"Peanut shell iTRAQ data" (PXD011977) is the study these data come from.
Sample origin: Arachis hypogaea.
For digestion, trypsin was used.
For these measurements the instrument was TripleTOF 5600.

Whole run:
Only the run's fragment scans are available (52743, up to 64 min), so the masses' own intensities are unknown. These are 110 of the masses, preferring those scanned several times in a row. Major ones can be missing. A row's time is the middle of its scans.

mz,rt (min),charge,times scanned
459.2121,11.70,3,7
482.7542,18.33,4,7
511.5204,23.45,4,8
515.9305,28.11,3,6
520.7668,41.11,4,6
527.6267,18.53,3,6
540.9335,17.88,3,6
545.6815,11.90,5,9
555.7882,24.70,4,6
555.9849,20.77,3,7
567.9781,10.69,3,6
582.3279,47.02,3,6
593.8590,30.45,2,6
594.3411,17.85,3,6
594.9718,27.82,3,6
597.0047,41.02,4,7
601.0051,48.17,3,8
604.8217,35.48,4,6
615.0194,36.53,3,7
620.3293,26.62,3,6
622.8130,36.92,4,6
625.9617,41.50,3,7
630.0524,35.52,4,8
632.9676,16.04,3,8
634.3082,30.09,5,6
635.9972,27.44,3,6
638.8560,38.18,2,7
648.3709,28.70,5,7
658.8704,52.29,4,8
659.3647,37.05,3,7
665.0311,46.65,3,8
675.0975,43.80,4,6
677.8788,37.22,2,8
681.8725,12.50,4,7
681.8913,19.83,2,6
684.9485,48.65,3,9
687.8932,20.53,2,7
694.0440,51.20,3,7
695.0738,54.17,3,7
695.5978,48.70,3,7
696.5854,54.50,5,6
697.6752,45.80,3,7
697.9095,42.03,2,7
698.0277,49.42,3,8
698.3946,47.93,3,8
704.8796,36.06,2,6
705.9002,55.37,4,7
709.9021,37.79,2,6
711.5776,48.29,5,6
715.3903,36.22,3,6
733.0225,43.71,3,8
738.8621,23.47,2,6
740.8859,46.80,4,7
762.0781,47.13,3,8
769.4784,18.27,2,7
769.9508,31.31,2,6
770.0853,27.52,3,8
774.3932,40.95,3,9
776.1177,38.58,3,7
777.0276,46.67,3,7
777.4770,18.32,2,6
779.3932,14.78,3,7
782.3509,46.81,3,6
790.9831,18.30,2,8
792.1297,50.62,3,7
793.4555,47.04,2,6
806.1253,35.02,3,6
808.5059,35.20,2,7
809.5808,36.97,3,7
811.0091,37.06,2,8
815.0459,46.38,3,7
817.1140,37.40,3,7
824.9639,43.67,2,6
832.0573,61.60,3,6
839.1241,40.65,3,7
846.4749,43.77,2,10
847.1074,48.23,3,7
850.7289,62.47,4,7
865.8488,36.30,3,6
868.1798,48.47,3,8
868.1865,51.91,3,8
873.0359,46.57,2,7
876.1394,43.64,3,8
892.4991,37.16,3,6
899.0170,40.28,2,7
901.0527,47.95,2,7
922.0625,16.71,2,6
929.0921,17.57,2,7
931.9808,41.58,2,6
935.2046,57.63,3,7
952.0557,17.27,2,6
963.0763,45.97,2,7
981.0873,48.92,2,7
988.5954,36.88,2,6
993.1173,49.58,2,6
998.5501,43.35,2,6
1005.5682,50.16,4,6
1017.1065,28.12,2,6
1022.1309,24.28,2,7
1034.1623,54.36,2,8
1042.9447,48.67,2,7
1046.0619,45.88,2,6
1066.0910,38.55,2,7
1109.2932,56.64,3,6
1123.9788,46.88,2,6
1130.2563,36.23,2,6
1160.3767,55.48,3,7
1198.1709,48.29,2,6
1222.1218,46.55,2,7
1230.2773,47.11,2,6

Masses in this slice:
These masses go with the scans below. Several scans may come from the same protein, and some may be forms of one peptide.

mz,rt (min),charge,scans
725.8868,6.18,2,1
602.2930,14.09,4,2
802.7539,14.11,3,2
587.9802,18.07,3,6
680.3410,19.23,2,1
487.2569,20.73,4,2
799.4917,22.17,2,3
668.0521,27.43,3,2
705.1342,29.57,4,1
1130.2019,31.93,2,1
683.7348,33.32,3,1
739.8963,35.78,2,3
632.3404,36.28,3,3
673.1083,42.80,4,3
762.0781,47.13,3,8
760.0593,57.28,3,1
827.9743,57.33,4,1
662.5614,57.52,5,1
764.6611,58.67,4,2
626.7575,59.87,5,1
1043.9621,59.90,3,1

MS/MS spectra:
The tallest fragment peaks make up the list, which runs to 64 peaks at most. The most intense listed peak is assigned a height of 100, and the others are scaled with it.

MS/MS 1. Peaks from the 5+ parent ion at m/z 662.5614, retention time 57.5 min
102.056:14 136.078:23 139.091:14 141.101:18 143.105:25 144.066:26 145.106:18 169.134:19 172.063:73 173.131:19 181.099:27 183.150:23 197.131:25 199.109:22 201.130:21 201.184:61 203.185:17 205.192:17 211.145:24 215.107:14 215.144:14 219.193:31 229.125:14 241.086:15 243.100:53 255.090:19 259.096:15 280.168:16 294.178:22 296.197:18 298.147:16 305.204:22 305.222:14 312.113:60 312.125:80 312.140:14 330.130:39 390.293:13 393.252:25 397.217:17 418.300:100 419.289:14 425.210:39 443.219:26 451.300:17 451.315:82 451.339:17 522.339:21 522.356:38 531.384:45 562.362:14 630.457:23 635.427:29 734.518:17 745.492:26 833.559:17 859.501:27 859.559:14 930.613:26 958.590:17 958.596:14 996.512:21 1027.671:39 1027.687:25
Ion assignments:
* 451.32 = y1
* 996.51 = y6
* 418.30 = b1
* 531.38 = b2
* 630.46 = b3
* 958.59 = b6
* 397.22 = y4-NH3 2+
* 102.06 = imm(E)
* 136.08 = imm(Y)
Peptide call: (itraq8)-LLVDNVEELLPIVYTPTVGEAC(cam)QK(itraq8) (0.90)
From: Malic enzyme (Ahy_A05g023259, A0A445D2W2)

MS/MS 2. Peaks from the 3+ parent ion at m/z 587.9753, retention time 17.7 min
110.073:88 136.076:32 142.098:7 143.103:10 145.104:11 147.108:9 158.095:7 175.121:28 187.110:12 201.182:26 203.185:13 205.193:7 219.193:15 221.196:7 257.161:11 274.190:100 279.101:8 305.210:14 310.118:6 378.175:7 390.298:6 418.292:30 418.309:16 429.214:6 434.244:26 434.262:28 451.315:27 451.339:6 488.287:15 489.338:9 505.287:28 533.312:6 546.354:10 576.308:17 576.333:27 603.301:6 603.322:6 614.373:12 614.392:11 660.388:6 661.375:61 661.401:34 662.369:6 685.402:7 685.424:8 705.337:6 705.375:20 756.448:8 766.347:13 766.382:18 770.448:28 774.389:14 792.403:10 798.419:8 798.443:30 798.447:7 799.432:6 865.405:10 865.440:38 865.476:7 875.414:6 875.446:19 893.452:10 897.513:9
Ion assignments:
* 175.12 = y1
* 274.19 = y2
* 488.29 = y4
* 603.30 = y5
* 766.38 = y6
* 865.44 = y7
* 418.29 = b1
* 489.34 = b2
* 546.35 = b3
* 661.38 = b4
* 798.44 = b5
* 897.51 = b6
* 158.10 = y1-NH3
* 257.16 = y2-NH3
* 390.30 = a1
* 770.45 = a5
* 310.12 = int. GDH
* 110.07 = imm(H)
* 136.08 = imm(Y)
Peptide call: (itraq8)-LAGDHVVYDVDVR (0.99)
From: Enhancer of mRNA-decapping protein 4 WD40 repeat region domain-containing protein (Ahy_B01g051986, A0A445ANH3)

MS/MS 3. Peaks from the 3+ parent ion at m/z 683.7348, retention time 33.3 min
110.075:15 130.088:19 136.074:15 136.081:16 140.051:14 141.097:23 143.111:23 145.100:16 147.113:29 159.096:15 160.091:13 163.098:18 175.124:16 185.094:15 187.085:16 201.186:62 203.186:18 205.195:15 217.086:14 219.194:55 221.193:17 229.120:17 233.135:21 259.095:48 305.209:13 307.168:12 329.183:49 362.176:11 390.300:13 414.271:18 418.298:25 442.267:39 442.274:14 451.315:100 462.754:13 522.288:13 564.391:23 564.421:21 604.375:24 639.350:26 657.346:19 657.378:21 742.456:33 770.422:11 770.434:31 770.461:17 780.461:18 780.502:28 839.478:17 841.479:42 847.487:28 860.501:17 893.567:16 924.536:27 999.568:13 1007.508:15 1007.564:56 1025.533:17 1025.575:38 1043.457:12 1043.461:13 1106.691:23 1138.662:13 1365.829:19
Ion assignments:
* 451.32 = y1
* 564.39 = y2
* 780.46 = y4
* 893.57 = y5
* 442.27 = b1
* 657.35 = b3
* 329.18 = b3 2+
* 770.43 = b4
* 841.48 = b5
* 522.29 = b7 2+
* 639.35 = b3-H2O
* 924.54 = b6-H2O
* 462.75 = b6-H2O 2+
* 1025.58 = b7-H2O
* 1138.66 = b8-H2O
* 414.27 = a1
* 305.21 = cleaved tag
Peptide call: (itraq8)-HTNIATTLLSEIK(itraq8) (0.99)
From: SEC1 family transport protein SLY1 (Ahy_B03g062164, A0A444ZT86)

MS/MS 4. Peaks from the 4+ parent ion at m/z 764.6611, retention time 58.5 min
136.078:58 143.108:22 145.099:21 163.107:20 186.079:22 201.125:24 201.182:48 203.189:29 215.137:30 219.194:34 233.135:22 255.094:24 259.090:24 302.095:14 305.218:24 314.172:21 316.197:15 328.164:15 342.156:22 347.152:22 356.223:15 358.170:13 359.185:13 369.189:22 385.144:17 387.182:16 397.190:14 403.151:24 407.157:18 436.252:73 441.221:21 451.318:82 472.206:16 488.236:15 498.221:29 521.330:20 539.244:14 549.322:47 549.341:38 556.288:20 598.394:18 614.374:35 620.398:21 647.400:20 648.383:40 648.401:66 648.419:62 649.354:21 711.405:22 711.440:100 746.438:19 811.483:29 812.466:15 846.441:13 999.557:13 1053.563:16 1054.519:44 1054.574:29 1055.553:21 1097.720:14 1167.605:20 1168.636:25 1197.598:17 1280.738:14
Ion assignments:
* 451.32 = y1
* 614.37 = y2
* 711.44 = y3
* 356.22 = y3 2+
* 436.25 = b1
* 549.34 = b2
* 648.40 = b3
* 811.48 = b4
* 1054.57 = b6
* 1280.74 = b8
* 403.15 = int. TGDE
* 407.16 = int. YQD
* 136.08 = imm(Y)
Peptide call: (itraq8)-MLVYQDLLTGDELLSDSFPYK(itraq8) (0.90)
From: Translationally-controlled tumor protein homolog (Ahy_B09g096458, A0A444XKY6)

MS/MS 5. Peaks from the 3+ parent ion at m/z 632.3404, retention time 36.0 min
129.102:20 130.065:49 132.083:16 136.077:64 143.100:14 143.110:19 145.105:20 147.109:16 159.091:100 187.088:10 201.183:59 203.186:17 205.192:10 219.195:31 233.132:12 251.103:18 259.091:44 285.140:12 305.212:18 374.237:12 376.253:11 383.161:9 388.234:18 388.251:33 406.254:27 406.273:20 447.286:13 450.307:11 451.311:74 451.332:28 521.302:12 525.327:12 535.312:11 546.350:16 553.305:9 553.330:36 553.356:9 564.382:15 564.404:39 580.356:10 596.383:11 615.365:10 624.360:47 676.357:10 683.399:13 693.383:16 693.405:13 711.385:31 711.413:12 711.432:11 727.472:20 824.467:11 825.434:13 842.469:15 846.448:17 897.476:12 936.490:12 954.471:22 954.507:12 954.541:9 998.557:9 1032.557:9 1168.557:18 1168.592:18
Ion assignments:
* 451.31 = y1
* 564.40 = y2
* 727.47 = y3
* 406.25 = b1
* 553.33 = b2
* 624.36 = b3
* 711.39 = b4
* 897.48 = b5
* 954.51 = b6
* 1168.59 = b8
* 824.47 = y4-H2O
* 535.31 = b2-H2O
* 693.38 = b4-H2O
* 936.49 = b6-H2O
* 525.33 = a2
* 683.40 = a4
* 136.08 = imm(Y)
* 159.09 = imm(W)
* 305.21 = cleaved tag
Peptide call: (itraq8)-TFASWGVDYLK(itraq8) (0.99)
From: Alpha-galactosidase (Ahy_B05g074294, A0A444YYF7)

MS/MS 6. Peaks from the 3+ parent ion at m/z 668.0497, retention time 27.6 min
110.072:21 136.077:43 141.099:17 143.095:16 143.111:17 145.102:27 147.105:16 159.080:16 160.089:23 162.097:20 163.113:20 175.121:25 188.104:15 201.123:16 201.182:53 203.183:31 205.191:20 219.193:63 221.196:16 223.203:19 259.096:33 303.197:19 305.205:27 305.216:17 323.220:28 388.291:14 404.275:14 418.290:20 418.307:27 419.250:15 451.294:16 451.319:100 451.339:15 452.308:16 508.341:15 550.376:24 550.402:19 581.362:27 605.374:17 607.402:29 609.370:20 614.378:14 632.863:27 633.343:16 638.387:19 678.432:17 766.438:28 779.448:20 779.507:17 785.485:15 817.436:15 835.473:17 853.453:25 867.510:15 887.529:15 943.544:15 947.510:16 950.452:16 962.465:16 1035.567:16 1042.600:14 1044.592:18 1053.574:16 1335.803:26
Ion assignments:
* 451.32 = y1
* 550.38 = y2
* 607.40 = y3
* 678.43 = y4
* 779.51 = y5
* 418.29 = b1
* 581.36 = b2
* 638.39 = b3
* 766.44 = b4
* 853.45 = b5
* 1053.57 = b7
* 835.47 = b5-H2O
* 1035.57 = b7-H2O
* 136.08 = imm(Y)
Peptide call: (itraq8)-LYGQSISAVTAGVK(itraq8) (0.99)
From: SEC1 family transport protein SLY1 (Ahy_B03g062164, A0A444ZT86)

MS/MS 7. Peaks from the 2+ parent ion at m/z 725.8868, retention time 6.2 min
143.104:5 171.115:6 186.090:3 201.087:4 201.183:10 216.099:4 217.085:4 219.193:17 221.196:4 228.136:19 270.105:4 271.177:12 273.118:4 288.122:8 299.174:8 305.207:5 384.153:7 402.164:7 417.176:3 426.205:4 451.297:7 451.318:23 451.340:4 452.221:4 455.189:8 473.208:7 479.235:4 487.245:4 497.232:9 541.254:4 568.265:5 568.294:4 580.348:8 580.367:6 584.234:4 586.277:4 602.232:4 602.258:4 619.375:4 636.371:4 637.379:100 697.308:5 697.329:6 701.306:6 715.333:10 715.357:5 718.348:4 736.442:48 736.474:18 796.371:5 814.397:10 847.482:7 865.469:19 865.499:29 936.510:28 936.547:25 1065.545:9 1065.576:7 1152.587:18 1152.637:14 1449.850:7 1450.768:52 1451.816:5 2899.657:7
Ion assignments:
* 451.32 = y1
* 580.37 = y2
* 637.38 = y3
* 736.44 = y4
* 865.50 = y5
* 936.55 = y6
* 1065.58 = y7
* 1152.59 = y8
* 171.12 = b2
* 228.14 = b3
* 299.17 = b4
* 586.28 = b7
* 715.33 = b8
* 814.40 = b9
* 619.38 = y3-H2O
* 847.48 = y5-H2O
* 568.29 = y8-NH3 2+
* 497.23 = b6-H2O
* 568.27 = b7-H2O
* 697.31 = b8-H2O
* 796.37 = b9-H2O
* 271.18 = a4
* 1450.77 = p
* 186.09 = int. GGA
* 201.09 = int. EA
* 216.10 = int. GAS
* 288.12 = int. ASE
Peptide call: IGGASEAEVGEK(itraq8) (0.99)
From: Chaperonin CPN60-2 (Ahy_B09g098393, A0A444XRR8)

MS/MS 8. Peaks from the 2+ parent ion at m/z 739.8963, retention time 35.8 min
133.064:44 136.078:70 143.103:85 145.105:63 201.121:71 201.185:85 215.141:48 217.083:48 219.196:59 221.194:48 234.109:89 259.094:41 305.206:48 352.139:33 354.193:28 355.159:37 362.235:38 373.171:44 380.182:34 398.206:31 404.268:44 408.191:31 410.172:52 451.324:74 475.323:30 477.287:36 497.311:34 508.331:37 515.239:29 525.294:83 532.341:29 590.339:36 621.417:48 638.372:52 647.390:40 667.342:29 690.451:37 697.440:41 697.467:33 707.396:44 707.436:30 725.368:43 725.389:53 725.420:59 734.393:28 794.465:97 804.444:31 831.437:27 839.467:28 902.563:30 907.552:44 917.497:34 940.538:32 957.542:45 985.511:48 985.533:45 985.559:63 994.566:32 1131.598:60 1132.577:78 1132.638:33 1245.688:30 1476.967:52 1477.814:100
Ion assignments:
* 234.11 = y2
* 362.24 = b1
* 525.29 = b2
* 638.37 = b3
* 725.42 = b4
* 985.53 = b6
* 1132.58 = b7
* 1245.69 = b8
* 217.08 = y2-NH3
* 707.40 = b4-H2O
* 804.44 = b5-H2O
* 497.31 = a2
* 957.54 = a6
* 408.19 = int. PYF
* 136.08 = imm(Y)
Peptide call: (itraq8)-GYISPYFITN (0.99)
From: Chaperonin CPN60-2 (Ahy_B09g098393, A0A444XRR8)

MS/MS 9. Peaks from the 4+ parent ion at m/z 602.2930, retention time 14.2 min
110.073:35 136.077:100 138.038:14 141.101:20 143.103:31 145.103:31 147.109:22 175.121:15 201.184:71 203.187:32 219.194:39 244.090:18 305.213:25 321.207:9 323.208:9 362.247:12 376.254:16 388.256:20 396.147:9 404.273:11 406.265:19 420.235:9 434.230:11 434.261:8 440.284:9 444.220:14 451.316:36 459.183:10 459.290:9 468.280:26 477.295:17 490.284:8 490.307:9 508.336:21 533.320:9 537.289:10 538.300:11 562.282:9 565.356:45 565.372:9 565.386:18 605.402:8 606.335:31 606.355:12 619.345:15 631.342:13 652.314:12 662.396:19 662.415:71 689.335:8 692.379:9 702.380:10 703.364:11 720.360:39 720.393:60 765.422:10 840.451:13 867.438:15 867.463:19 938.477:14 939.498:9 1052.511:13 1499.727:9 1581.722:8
Ion assignments:
* 451.32 = y1
* 508.34 = y2
* 565.36 = y3
* 662.42 = y4
* 406.27 = b1
* 477.30 = b2
* 606.34 = b3
* 720.39 = b4
* 867.46 = b5
* 938.48 = b6
* 1052.51 = b7
* 1581.72 = b13
* 459.29 = b2-H2O
* 702.38 = b4-H2O
* 703.36 = b4-NH3
* 692.38 = a4
* 136.08 = imm(Y)
* 305.21 = cleaved tag
Peptide call: (itraq8)-TAENFANATGDQGYPGGK(itraq8) (0.99)
From: Chlorophyll a-b binding protein, chloroplastic (Ahy_B10g101278, A0A444WZ23)

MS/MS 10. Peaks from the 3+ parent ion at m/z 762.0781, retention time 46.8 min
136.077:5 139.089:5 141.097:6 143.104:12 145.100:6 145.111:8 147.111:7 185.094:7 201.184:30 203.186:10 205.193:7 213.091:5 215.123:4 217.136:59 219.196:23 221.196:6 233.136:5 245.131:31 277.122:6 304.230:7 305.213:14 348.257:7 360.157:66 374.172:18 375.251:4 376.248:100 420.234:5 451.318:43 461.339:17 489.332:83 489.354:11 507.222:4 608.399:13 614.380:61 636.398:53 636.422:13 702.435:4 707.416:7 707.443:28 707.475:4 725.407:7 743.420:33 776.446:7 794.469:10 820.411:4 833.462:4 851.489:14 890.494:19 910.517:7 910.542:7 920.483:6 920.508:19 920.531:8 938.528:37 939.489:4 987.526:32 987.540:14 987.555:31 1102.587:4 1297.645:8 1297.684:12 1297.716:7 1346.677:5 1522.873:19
Ion assignments:
* 451.32 = y1
* 614.38 = y2
* 743.42 = y3
* 890.49 = y4
* 987.54 = y5
* 1102.59 = y6
* 1346.68 = y8
* 376.25 = b1
* 489.33 = b2
* 636.40 = b3
* 707.44 = b4
* 794.47 = b5
* 851.49 = b6
* 938.53 = b7
* 1297.68 = b10
* 725.41 = y3-H2O
* 776.45 = b5-H2O
* 920.51 = b7-H2O
* 348.26 = a1
* 461.34 = a2
* 608.40 = a3
* 360.16 = int. PFD
* 374.17 = int. PFE
* 507.22 = int. FDPF
* 136.08 = imm(Y)
* 305.21 = cleaved tag
Peptide call: (itraq8)-AIFASGSPFDPFEYK(itraq8) (0.99)
From: Malic enzyme (Ahy_A05g023259, A0A445D2W2)

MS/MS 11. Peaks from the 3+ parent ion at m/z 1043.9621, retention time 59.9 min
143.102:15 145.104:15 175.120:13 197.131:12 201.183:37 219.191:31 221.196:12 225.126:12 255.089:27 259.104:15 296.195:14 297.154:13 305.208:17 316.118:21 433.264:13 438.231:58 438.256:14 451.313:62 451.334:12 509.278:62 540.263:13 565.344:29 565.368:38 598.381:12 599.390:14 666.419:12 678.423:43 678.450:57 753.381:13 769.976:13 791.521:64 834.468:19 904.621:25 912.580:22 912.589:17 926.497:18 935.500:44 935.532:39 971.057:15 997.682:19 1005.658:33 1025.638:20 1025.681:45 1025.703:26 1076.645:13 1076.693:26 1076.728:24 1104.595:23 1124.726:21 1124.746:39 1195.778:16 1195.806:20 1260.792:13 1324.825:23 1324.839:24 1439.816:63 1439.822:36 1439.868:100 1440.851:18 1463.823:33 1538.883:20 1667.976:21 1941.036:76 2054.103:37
Ion assignments:
* 451.31 = y1
* 565.37 = y2
* 678.45 = y3
* 791.52 = y4
* 904.62 = y5
* 1005.66 = y6
* 1076.69 = y7
* 433.26 = b1
* 912.59 = b5
* 1025.68 = b6
* 1124.75 = b7
* 1195.78 = b8
* 1324.83 = b9
* 1439.87 = b10
* 769.98 = b11 2+
* 1667.98 = b12
* 935.50 = b14 2+
* 1941.04 = b15
* 2054.10 = b16
* 926.50 = b14-H2O 2+
* 1104.60 = b18-H2O 2+
* 997.68 = a6
Peptide call: (itraq8)-QRPLLIVAEDVESDALATLILNK(itraq8) (0.99)
From: Chaperonin CPN60-2 (Ahy_B09g098393, A0A444XRR8)

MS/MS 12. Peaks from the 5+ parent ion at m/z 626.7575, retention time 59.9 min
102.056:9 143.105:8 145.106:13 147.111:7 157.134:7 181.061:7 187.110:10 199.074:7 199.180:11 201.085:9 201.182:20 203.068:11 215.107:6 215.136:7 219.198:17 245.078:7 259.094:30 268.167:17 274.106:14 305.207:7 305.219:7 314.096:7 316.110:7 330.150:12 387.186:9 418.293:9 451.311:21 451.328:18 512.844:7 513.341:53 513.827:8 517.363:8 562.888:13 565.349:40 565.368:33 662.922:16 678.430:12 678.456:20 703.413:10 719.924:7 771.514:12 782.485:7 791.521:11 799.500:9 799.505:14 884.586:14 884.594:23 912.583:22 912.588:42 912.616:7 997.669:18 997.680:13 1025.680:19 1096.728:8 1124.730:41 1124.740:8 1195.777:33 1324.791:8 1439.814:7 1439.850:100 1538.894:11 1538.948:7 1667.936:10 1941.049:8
The same neutral mass as scan 11, at another charge and at about the same time. Recurring here: scan 11's b7, b8, b10, b15, y1, y2, y3 and y4.
Ion assignments:
* 451.31 = y1
* 565.37 = y2
* 678.46 = y3
* 791.52 = y4
* 799.51 = b4
* 912.59 = b5
* 1025.68 = b6
* 513.34 = b6 2+
* 1124.74 = b7
* 1195.78 = b8
* 662.92 = b9 2+
* 1439.85 = b10
* 1538.89 = b11
* 1667.94 = b12
* 1941.05 = b15
* 782.49 = b4-NH3
* 771.51 = a4
* 884.59 = a5
* 997.68 = a6
* 201.09 = int. AE
* 215.14 = int. TL
* 316.11 = int. AED
* 387.19 = int. SDAL
Peptide call: (itraq8)-QRPLLIVAEDVESDALATLILNK(itraq8) (0.99)
From: Chaperonin CPN60-2 (Ahy_B09g098393, A0A444XRR8)

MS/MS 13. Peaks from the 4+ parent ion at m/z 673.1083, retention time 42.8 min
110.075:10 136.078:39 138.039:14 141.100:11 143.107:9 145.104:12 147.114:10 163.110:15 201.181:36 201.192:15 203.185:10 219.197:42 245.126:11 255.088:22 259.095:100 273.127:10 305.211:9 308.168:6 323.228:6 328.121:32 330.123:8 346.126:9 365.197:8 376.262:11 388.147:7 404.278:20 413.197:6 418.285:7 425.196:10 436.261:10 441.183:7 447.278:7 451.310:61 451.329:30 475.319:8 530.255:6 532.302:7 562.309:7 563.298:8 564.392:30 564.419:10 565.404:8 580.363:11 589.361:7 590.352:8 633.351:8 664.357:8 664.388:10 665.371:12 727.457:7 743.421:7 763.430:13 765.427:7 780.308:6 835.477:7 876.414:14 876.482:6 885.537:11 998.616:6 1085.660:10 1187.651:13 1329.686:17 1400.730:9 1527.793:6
Ion assignments:
* 451.31 = y1
* 580.36 = y2
* 743.42 = y3
* 1187.65 = b8
* 1329.69 = b10
* 665.37 = b10 2+
* 1400.73 = b11
* 136.08 = imm(Y)
* 305.21 = cleaved tag
Peptide call: (itraq8)-LEHLGEFGAAAAGAYALYEK(itraq8) (0.90)
From: Abscisic stress-ripening protein (Ahy_B09g099345, A0A444XUG3)

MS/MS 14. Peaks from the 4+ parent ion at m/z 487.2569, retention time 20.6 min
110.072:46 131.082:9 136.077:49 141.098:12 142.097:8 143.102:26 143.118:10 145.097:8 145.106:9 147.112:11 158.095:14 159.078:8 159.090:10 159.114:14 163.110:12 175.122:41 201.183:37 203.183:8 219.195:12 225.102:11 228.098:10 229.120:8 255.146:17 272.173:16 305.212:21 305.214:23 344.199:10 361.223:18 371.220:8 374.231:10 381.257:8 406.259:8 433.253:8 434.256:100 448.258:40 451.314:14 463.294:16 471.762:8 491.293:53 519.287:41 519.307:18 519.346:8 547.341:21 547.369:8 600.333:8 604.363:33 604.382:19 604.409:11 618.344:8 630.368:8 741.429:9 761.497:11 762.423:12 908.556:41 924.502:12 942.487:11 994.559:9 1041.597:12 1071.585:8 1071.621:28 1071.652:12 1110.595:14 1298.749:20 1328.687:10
Ion assignments:
* 175.12 = y1
* 361.22 = y3
* 448.26 = y4
* 519.29 = y5
* 491.29 = b1
* 604.38 = b2
* 741.43 = b3
* 371.22 = b3 2+
* 471.76 = b5 2+
* 1041.60 = b6
* 600.33 = b8 2+
* 1328.69 = b9
* 158.10 = y1-NH3
* 344.20 = y3-NH3
* 924.50 = b5-H2O
* 1110.60 = b7-H2O
* 463.29 = a1
* 110.07 = imm(H)
* 159.09 = imm(W)
* 305.21 = cleaved tag
Peptide call: (itraq8)-WIHSNVSAEVASSVR (0.99)
From: Triosephosphate isomerase (Ahy_A08g039181, A0A445BVJ1)

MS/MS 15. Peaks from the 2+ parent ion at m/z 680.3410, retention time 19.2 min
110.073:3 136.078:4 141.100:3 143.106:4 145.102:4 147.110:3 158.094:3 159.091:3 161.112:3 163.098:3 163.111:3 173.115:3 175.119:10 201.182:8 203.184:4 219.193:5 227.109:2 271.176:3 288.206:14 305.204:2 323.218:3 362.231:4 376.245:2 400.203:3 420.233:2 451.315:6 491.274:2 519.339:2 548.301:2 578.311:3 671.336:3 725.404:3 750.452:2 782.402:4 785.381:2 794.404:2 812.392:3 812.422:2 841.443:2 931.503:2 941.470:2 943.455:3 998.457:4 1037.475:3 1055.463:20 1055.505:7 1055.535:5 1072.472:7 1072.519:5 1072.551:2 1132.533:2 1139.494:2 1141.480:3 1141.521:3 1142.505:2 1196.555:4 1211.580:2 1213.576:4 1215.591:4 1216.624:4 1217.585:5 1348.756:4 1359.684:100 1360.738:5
Ion assignments:
* 175.12 = y1
* 288.21 = y2
* 782.40 = y6
* 998.46 = y8
* 362.23 = b1
* 578.31 = b3
* 812.42 = b5
* 943.46 = b6
* 1072.47 = b7
* 158.09 = y1-NH3
* 271.18 = y2-NH3
* 794.40 = b5-H2O
* 671.34 = p-H2O 2+
* 1359.68 = p
Peptide call: (itraq8)-GSEFSMELR (0.98)
From: AMP-dependent synthetase/ligase domain-containing protein (Ahy_B10g105149, A0A444X7B0)

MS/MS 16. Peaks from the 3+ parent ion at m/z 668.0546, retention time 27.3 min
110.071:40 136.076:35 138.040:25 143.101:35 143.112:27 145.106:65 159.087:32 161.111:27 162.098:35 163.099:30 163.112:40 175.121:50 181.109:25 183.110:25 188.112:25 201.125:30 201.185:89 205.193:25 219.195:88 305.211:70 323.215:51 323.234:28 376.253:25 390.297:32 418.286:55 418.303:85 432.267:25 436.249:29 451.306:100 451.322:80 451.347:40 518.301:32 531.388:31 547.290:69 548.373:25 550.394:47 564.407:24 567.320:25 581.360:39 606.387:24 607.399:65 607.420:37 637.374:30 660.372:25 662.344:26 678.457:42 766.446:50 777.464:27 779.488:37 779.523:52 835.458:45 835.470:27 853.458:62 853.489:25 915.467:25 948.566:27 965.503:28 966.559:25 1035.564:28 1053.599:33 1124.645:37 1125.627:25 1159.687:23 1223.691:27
The same precursor as scan 6 and at about the same time. Recurring here: that scan's b2, b4, b5, y1 and y3.
Ion assignments:
* 451.32 = y1
* 550.39 = y2
* 607.40 = y3
* 678.46 = y4
* 779.49 = y5
* 418.30 = b1
* 581.36 = b2
* 766.45 = b4
* 853.46 = b5
* 966.56 = b6
* 1053.60 = b7
* 1124.65 = b8
* 1223.69 = b9
* 835.46 = b5-H2O
* 948.57 = b6-H2O
* 1035.56 = b7-H2O
* 390.30 = a1
* 136.08 = imm(Y)
Peptide call: (itraq8)-LYGQSISAVTAGVK(itraq8) (0.99)
From: SEC1 family transport protein SLY1 (Ahy_B03g062164, A0A444ZT86)

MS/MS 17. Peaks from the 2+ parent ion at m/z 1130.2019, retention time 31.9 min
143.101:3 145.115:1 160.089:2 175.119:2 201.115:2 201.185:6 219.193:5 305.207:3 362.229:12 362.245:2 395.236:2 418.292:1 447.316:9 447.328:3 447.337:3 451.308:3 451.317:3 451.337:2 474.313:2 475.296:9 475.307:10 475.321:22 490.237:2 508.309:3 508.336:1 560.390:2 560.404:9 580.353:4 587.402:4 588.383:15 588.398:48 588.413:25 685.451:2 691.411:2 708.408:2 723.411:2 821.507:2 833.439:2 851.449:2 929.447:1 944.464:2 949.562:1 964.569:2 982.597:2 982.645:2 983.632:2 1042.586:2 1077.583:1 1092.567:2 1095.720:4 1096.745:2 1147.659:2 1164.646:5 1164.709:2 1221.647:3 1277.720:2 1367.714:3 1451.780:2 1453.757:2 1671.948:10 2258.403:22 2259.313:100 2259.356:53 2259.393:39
Ion assignments:
* 451.32 = y1
* 580.35 = y2
* 708.41 = y3
* 821.51 = y4
* 949.56 = y5
* 1164.65 = y7
* 1277.72 = y8
* 1671.95 = y12
* 362.23 = b1
* 475.32 = b2
* 588.40 = b3
* 685.45 = b4
* 1095.72 = b8
* 1164.71 = b9-H2O
* 447.33 = a2
* 560.40 = a3
* 508.31 = int. PPTVI
Peptide call: (itraq8)-GLLPPTVISQQLQEK(itraq8) (0.99)
From: a variant or close relative of Malic enzyme (Ahy_A05g023259, A0A445D2W2)

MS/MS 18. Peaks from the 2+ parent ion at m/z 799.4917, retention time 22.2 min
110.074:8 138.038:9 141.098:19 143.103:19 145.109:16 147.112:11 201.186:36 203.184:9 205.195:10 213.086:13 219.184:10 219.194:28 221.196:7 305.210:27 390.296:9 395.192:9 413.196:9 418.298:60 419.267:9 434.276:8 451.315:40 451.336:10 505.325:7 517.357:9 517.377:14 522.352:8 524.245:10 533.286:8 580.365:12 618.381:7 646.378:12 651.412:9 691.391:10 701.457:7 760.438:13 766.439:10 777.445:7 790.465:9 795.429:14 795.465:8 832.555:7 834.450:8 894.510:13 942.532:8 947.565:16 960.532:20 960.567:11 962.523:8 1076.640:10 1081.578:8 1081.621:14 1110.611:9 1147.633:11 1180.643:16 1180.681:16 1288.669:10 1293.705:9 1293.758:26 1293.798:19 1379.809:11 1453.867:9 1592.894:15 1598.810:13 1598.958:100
Ion assignments:
* 451.32 = y1
* 522.35 = y2
* 766.44 = y4
* 1081.62 = y7
* 1180.68 = y8
* 418.30 = b1
* 517.36 = b2
* 832.56 = b5
* 947.57 = b6
* 1147.63 = b8
* 505.33 = y2-NH3
* 701.46 = b4-H2O
* 390.30 = a1
* 790.47 = p-H2O 2+
* 305.21 = cleaved tag
Peptide call: (itraq8)-IVTTLN(deam)EAK(itraq8) (0.95)
From: Triosephosphate isomerase (Ahy_A08g039181, A0A445BVJ1)

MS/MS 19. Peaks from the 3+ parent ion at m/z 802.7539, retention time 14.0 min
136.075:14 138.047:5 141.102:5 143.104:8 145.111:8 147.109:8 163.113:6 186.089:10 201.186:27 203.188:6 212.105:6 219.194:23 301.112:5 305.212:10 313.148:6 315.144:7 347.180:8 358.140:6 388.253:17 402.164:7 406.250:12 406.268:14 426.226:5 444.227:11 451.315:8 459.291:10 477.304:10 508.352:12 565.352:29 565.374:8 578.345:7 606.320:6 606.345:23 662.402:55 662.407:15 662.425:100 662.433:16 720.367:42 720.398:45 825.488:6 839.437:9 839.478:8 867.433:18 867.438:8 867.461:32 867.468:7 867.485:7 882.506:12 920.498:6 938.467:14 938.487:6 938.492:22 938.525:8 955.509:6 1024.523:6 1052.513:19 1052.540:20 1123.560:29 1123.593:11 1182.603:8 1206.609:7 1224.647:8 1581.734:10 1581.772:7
Same neutral mass as scan 9, at another charge and at about the same time. Recurring here: that scan's b2, b3, b5, b6, b13, y1, y3 and y4.
Ion assignments:
* 451.32 = y1
* 565.35 = y3
* 662.41 = y4
* 825.49 = y5
* 882.51 = y6
* 1182.60 = y9
* 406.27 = b1
* 477.30 = b2
* 606.35 = b3
* 867.46 = b5
* 938.49 = b6
* 1052.54 = b7
* 1123.56 = b8
* 1581.73 = b13
* 459.29 = b2-H2O
* 1206.61 = b9-H2O
* 578.35 = a3
* 212.11 = int. PGG
* 301.11 = int. GDQ
* 358.14 = int. GDQG
* 402.16 = int. TGDQ
* 136.08 = imm(Y)
* 305.21 = cleaved tag
Peptide call: (itraq8)-TAENFANATGDQGYPGGK(itraq8) (0.99)
From: Chlorophyll a-b binding protein, chloroplastic (Ahy_B10g101278, A0A444WZ23)

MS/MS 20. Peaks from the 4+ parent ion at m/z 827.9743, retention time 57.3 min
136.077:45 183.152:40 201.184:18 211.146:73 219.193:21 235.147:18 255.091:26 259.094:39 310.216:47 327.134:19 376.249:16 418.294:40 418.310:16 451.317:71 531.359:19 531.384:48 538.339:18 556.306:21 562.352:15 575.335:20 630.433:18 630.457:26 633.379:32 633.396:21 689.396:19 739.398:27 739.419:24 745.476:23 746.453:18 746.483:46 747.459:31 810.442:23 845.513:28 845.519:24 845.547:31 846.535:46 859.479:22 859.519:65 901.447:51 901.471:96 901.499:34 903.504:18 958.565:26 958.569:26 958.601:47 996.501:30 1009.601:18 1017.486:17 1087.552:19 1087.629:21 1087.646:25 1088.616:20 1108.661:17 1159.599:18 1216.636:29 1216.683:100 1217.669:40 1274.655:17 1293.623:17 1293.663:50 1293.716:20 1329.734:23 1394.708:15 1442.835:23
The same neutral mass as scan 1, in a different charge state and at about the same time. Recurring here: scan 1's b1, b2, b3, b6, y1 and y6.
Ion assignments:
* 451.32 = y1
* 739.40 = y3
* 810.44 = y4
* 996.50 = y6
* 1293.66 = y9
* 1394.71 = y10
* 418.29 = b1
* 531.38 = b2
* 630.46 = b3
* 745.48 = b4
* 859.52 = b5
* 958.60 = b6
* 1087.63 = b7
* 1216.68 = b8
* 1329.73 = b9
* 1442.84 = b10
* 562.35 = y2-NH3
* 1216.64 = y19-H2O 2+
* 136.08 = imm(Y)
Peptide call: (itraq8)-LLVDNVEELLPIVYTPTVGEAC(cam)QK(itraq8) (0.99)
From: Malic enzyme (Ahy_A05g023259, A0A445D2W2)

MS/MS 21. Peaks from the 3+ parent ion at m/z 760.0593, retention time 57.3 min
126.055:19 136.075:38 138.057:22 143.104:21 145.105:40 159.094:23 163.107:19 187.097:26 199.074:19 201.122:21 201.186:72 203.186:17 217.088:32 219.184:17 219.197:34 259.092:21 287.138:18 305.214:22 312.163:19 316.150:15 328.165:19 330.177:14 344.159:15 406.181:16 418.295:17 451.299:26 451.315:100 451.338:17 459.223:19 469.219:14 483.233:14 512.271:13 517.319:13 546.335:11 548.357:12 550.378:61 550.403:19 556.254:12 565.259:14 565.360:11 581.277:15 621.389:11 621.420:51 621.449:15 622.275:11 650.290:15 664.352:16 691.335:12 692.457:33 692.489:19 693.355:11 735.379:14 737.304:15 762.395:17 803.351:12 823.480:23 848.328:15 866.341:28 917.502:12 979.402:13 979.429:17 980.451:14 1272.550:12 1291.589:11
Ion assignments:
* 451.32 = y1
* 550.38 = y2
* 621.42 = y3
* 692.46 = y4
* 737.30 = b7
* 866.34 = b8
* 979.43 = b9
* 848.33 = b8-H2O
* 136.08 = imm(Y)
Peptide call: ATGQEYSELLSEFMAAVK(itraq8) (0.90)
From: Malic enzyme (Ahy_A05g023259, A0A445D2W2)

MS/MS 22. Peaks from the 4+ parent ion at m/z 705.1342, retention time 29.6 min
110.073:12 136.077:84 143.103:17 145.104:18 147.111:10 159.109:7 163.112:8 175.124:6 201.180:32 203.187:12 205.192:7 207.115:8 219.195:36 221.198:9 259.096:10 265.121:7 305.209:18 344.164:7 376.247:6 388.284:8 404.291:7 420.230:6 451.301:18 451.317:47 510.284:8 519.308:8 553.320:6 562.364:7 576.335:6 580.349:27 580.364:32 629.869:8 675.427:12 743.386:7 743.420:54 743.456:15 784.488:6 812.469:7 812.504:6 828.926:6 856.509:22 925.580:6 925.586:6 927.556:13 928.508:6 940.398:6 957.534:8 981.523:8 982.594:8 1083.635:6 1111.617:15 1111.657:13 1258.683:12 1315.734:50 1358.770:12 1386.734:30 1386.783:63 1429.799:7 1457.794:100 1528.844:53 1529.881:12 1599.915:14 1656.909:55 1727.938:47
Relative to scan 13, this peptide measures about 128.10 Da heavier. The peaks in common include scan 13's y1, y2 and y3. Shifted by that mass: scan 13's b8 to 1315.73 (b9 here), b10 to 1457.79 (b11 here), b11 to 1528.84 (b12 here).
Ion assignments:
* 451.32 = y1
* 580.36 = y2
* 743.42 = y3
* 856.51 = y4
* 927.56 = y5
* 675.43 = b3
* 812.50 = b4
* 925.58 = b5
* 982.59 = b6
* 1111.66 = b7
* 629.87 = b8 2+
* 1315.73 = b9
* 1386.78 = b10
* 1457.79 = b11
* 1528.84 = b12
* 510.28 = b12 3+
* 1656.91 = b14
* 1727.94 = b15
* 981.52 = b17 2+
* 743.39 = y12-NH3 2+
* 1358.77 = a10
* 110.07 = imm(H)
* 136.08 = imm(Y)
Peptide call: K(itraq8)LEHLGEFGAAAAGAYALYEK(itraq8) (0.99)
From: Abscisic stress-ripening protein (Ahy_B09g099345, A0A444XUG3)

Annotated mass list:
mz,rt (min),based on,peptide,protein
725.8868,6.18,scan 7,IGGASEAEVGEK(itraq8),Chaperonin CPN60-2 (A0A444XRR8)
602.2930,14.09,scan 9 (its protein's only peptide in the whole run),(itraq8)-TAENFANATGDQGYPGGK(itraq8),"Chlorophyll a-b binding protein, chloroplastic (A0A444WZ23) (rests on one peptide)"
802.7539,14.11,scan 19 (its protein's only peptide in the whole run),(itraq8)-TAENFANATGDQGYPGGK(itraq8),"Chlorophyll a-b binding protein, chloroplastic (A0A444WZ23) (rests on one peptide)"
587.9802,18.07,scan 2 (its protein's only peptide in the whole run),(itraq8)-LAGDHVVYDVDVR,Enhancer of mRNA-decapping protein 4 WD40 repeat region domain-containing protein (A0A445ANH3) (rests on one peptide)
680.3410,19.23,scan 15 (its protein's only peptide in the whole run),(itraq8)-GSEFSMELR,AMP-dependent synthetase/ligase domain-containing protein (A0A444X7B0) (rests on one peptide)
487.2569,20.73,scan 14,(itraq8)-WIHSNVSAEVASSVR,Triosephosphate isomerase (A0A445BVJ1)
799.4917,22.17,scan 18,(itraq8)-IVTTLN(deam)EAK(itraq8),Triosephosphate isomerase (A0A445BVJ1)
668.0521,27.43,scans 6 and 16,(itraq8)-LYGQSISAVTAGVK(itraq8),SEC1 family transport protein SLY1 (A0A444ZT86)
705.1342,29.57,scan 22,K(itraq8)LEHLGEFGAAAAGAYALYEK(itraq8),Abscisic stress-ripening protein (A0A444XUG3)
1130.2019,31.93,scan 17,(itraq8)-GLLPPTVISQQLQEK(itraq8),a variant or close relative of Malic enzyme (A0A445D2W2)
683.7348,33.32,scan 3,(itraq8)-HTNIATTLLSEIK(itraq8),SEC1 family transport protein SLY1 (A0A444ZT86)
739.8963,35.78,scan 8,(itraq8)-GYISPYFITN,Chaperonin CPN60-2 (A0A444XRR8)
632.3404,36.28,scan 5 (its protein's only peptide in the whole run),(itraq8)-TFASWGVDYLK(itraq8),Alpha-galactosidase (A0A444YYF7) (rests on one peptide)
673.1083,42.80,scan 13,(itraq8)-LEHLGEFGAAAAGAYALYEK(itraq8),Abscisic stress-ripening protein (A0A444XUG3)
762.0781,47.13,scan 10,(itraq8)-AIFASGSPFDPFEYK(itraq8),Malic enzyme (A0A445D2W2)
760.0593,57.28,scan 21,ATGQEYSELLSEFMAAVK(itraq8),Malic enzyme (A0A445D2W2)
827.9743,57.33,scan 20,(itraq8)-LLVDNVEELLPIVYTPTVGEAC(cam)QK(itraq8),Malic enzyme (A0A445D2W2)
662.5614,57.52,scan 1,(itraq8)-LLVDNVEELLPIVYTPTVGEAC(cam)QK(itraq8),Malic enzyme (A0A445D2W2)
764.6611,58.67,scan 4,(itraq8)-MLVYQDLLTGDELLSDSFPYK(itraq8),Translationally-controlled tumor protein homolog (A0A444XKY6)
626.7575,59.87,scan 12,(itraq8)-QRPLLIVAEDVESDALATLILNK(itraq8),Chaperonin CPN60-2 (A0A444XRR8)
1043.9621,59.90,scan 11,(itraq8)-QRPLLIVAEDVESDALATLILNK(itraq8),Chaperonin CPN60-2 (A0A444XRR8)

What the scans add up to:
- Scans 1, 10, 17, 20 and 21: 4 peptides of Malic enzyme (Ahy_A05g023259, A0A445D2W2) or of its close relatives.
- Scans 3, 6 and 16: 2 peptides of SEC1 family transport protein SLY1 (Ahy_B03g062164, A0A444ZT86). These scans cover residues 371-383 and 487-500 of its 621 residues.
- Scans 7, 8, 11 and 12: 3 peptides of Chaperonin CPN60-2 (Ahy_B09g098393, A0A444XRR8). These scans cover residues 229-238, 275-297 and 412-423 of its 580 residues.
- Scans 13 and 22: 2 peptides of Abscisic stress-ripening protein (Ahy_B09g099345, A0A444XUG3). These scans cover residues 145-165 of its 223 residues.
- Scans 14 and 18: 2 peptides of Triosephosphate isomerase (Ahy_A08g039181, A0A445BVJ1). These scans cover residues 23-31 and 192-206 of its 253 residues.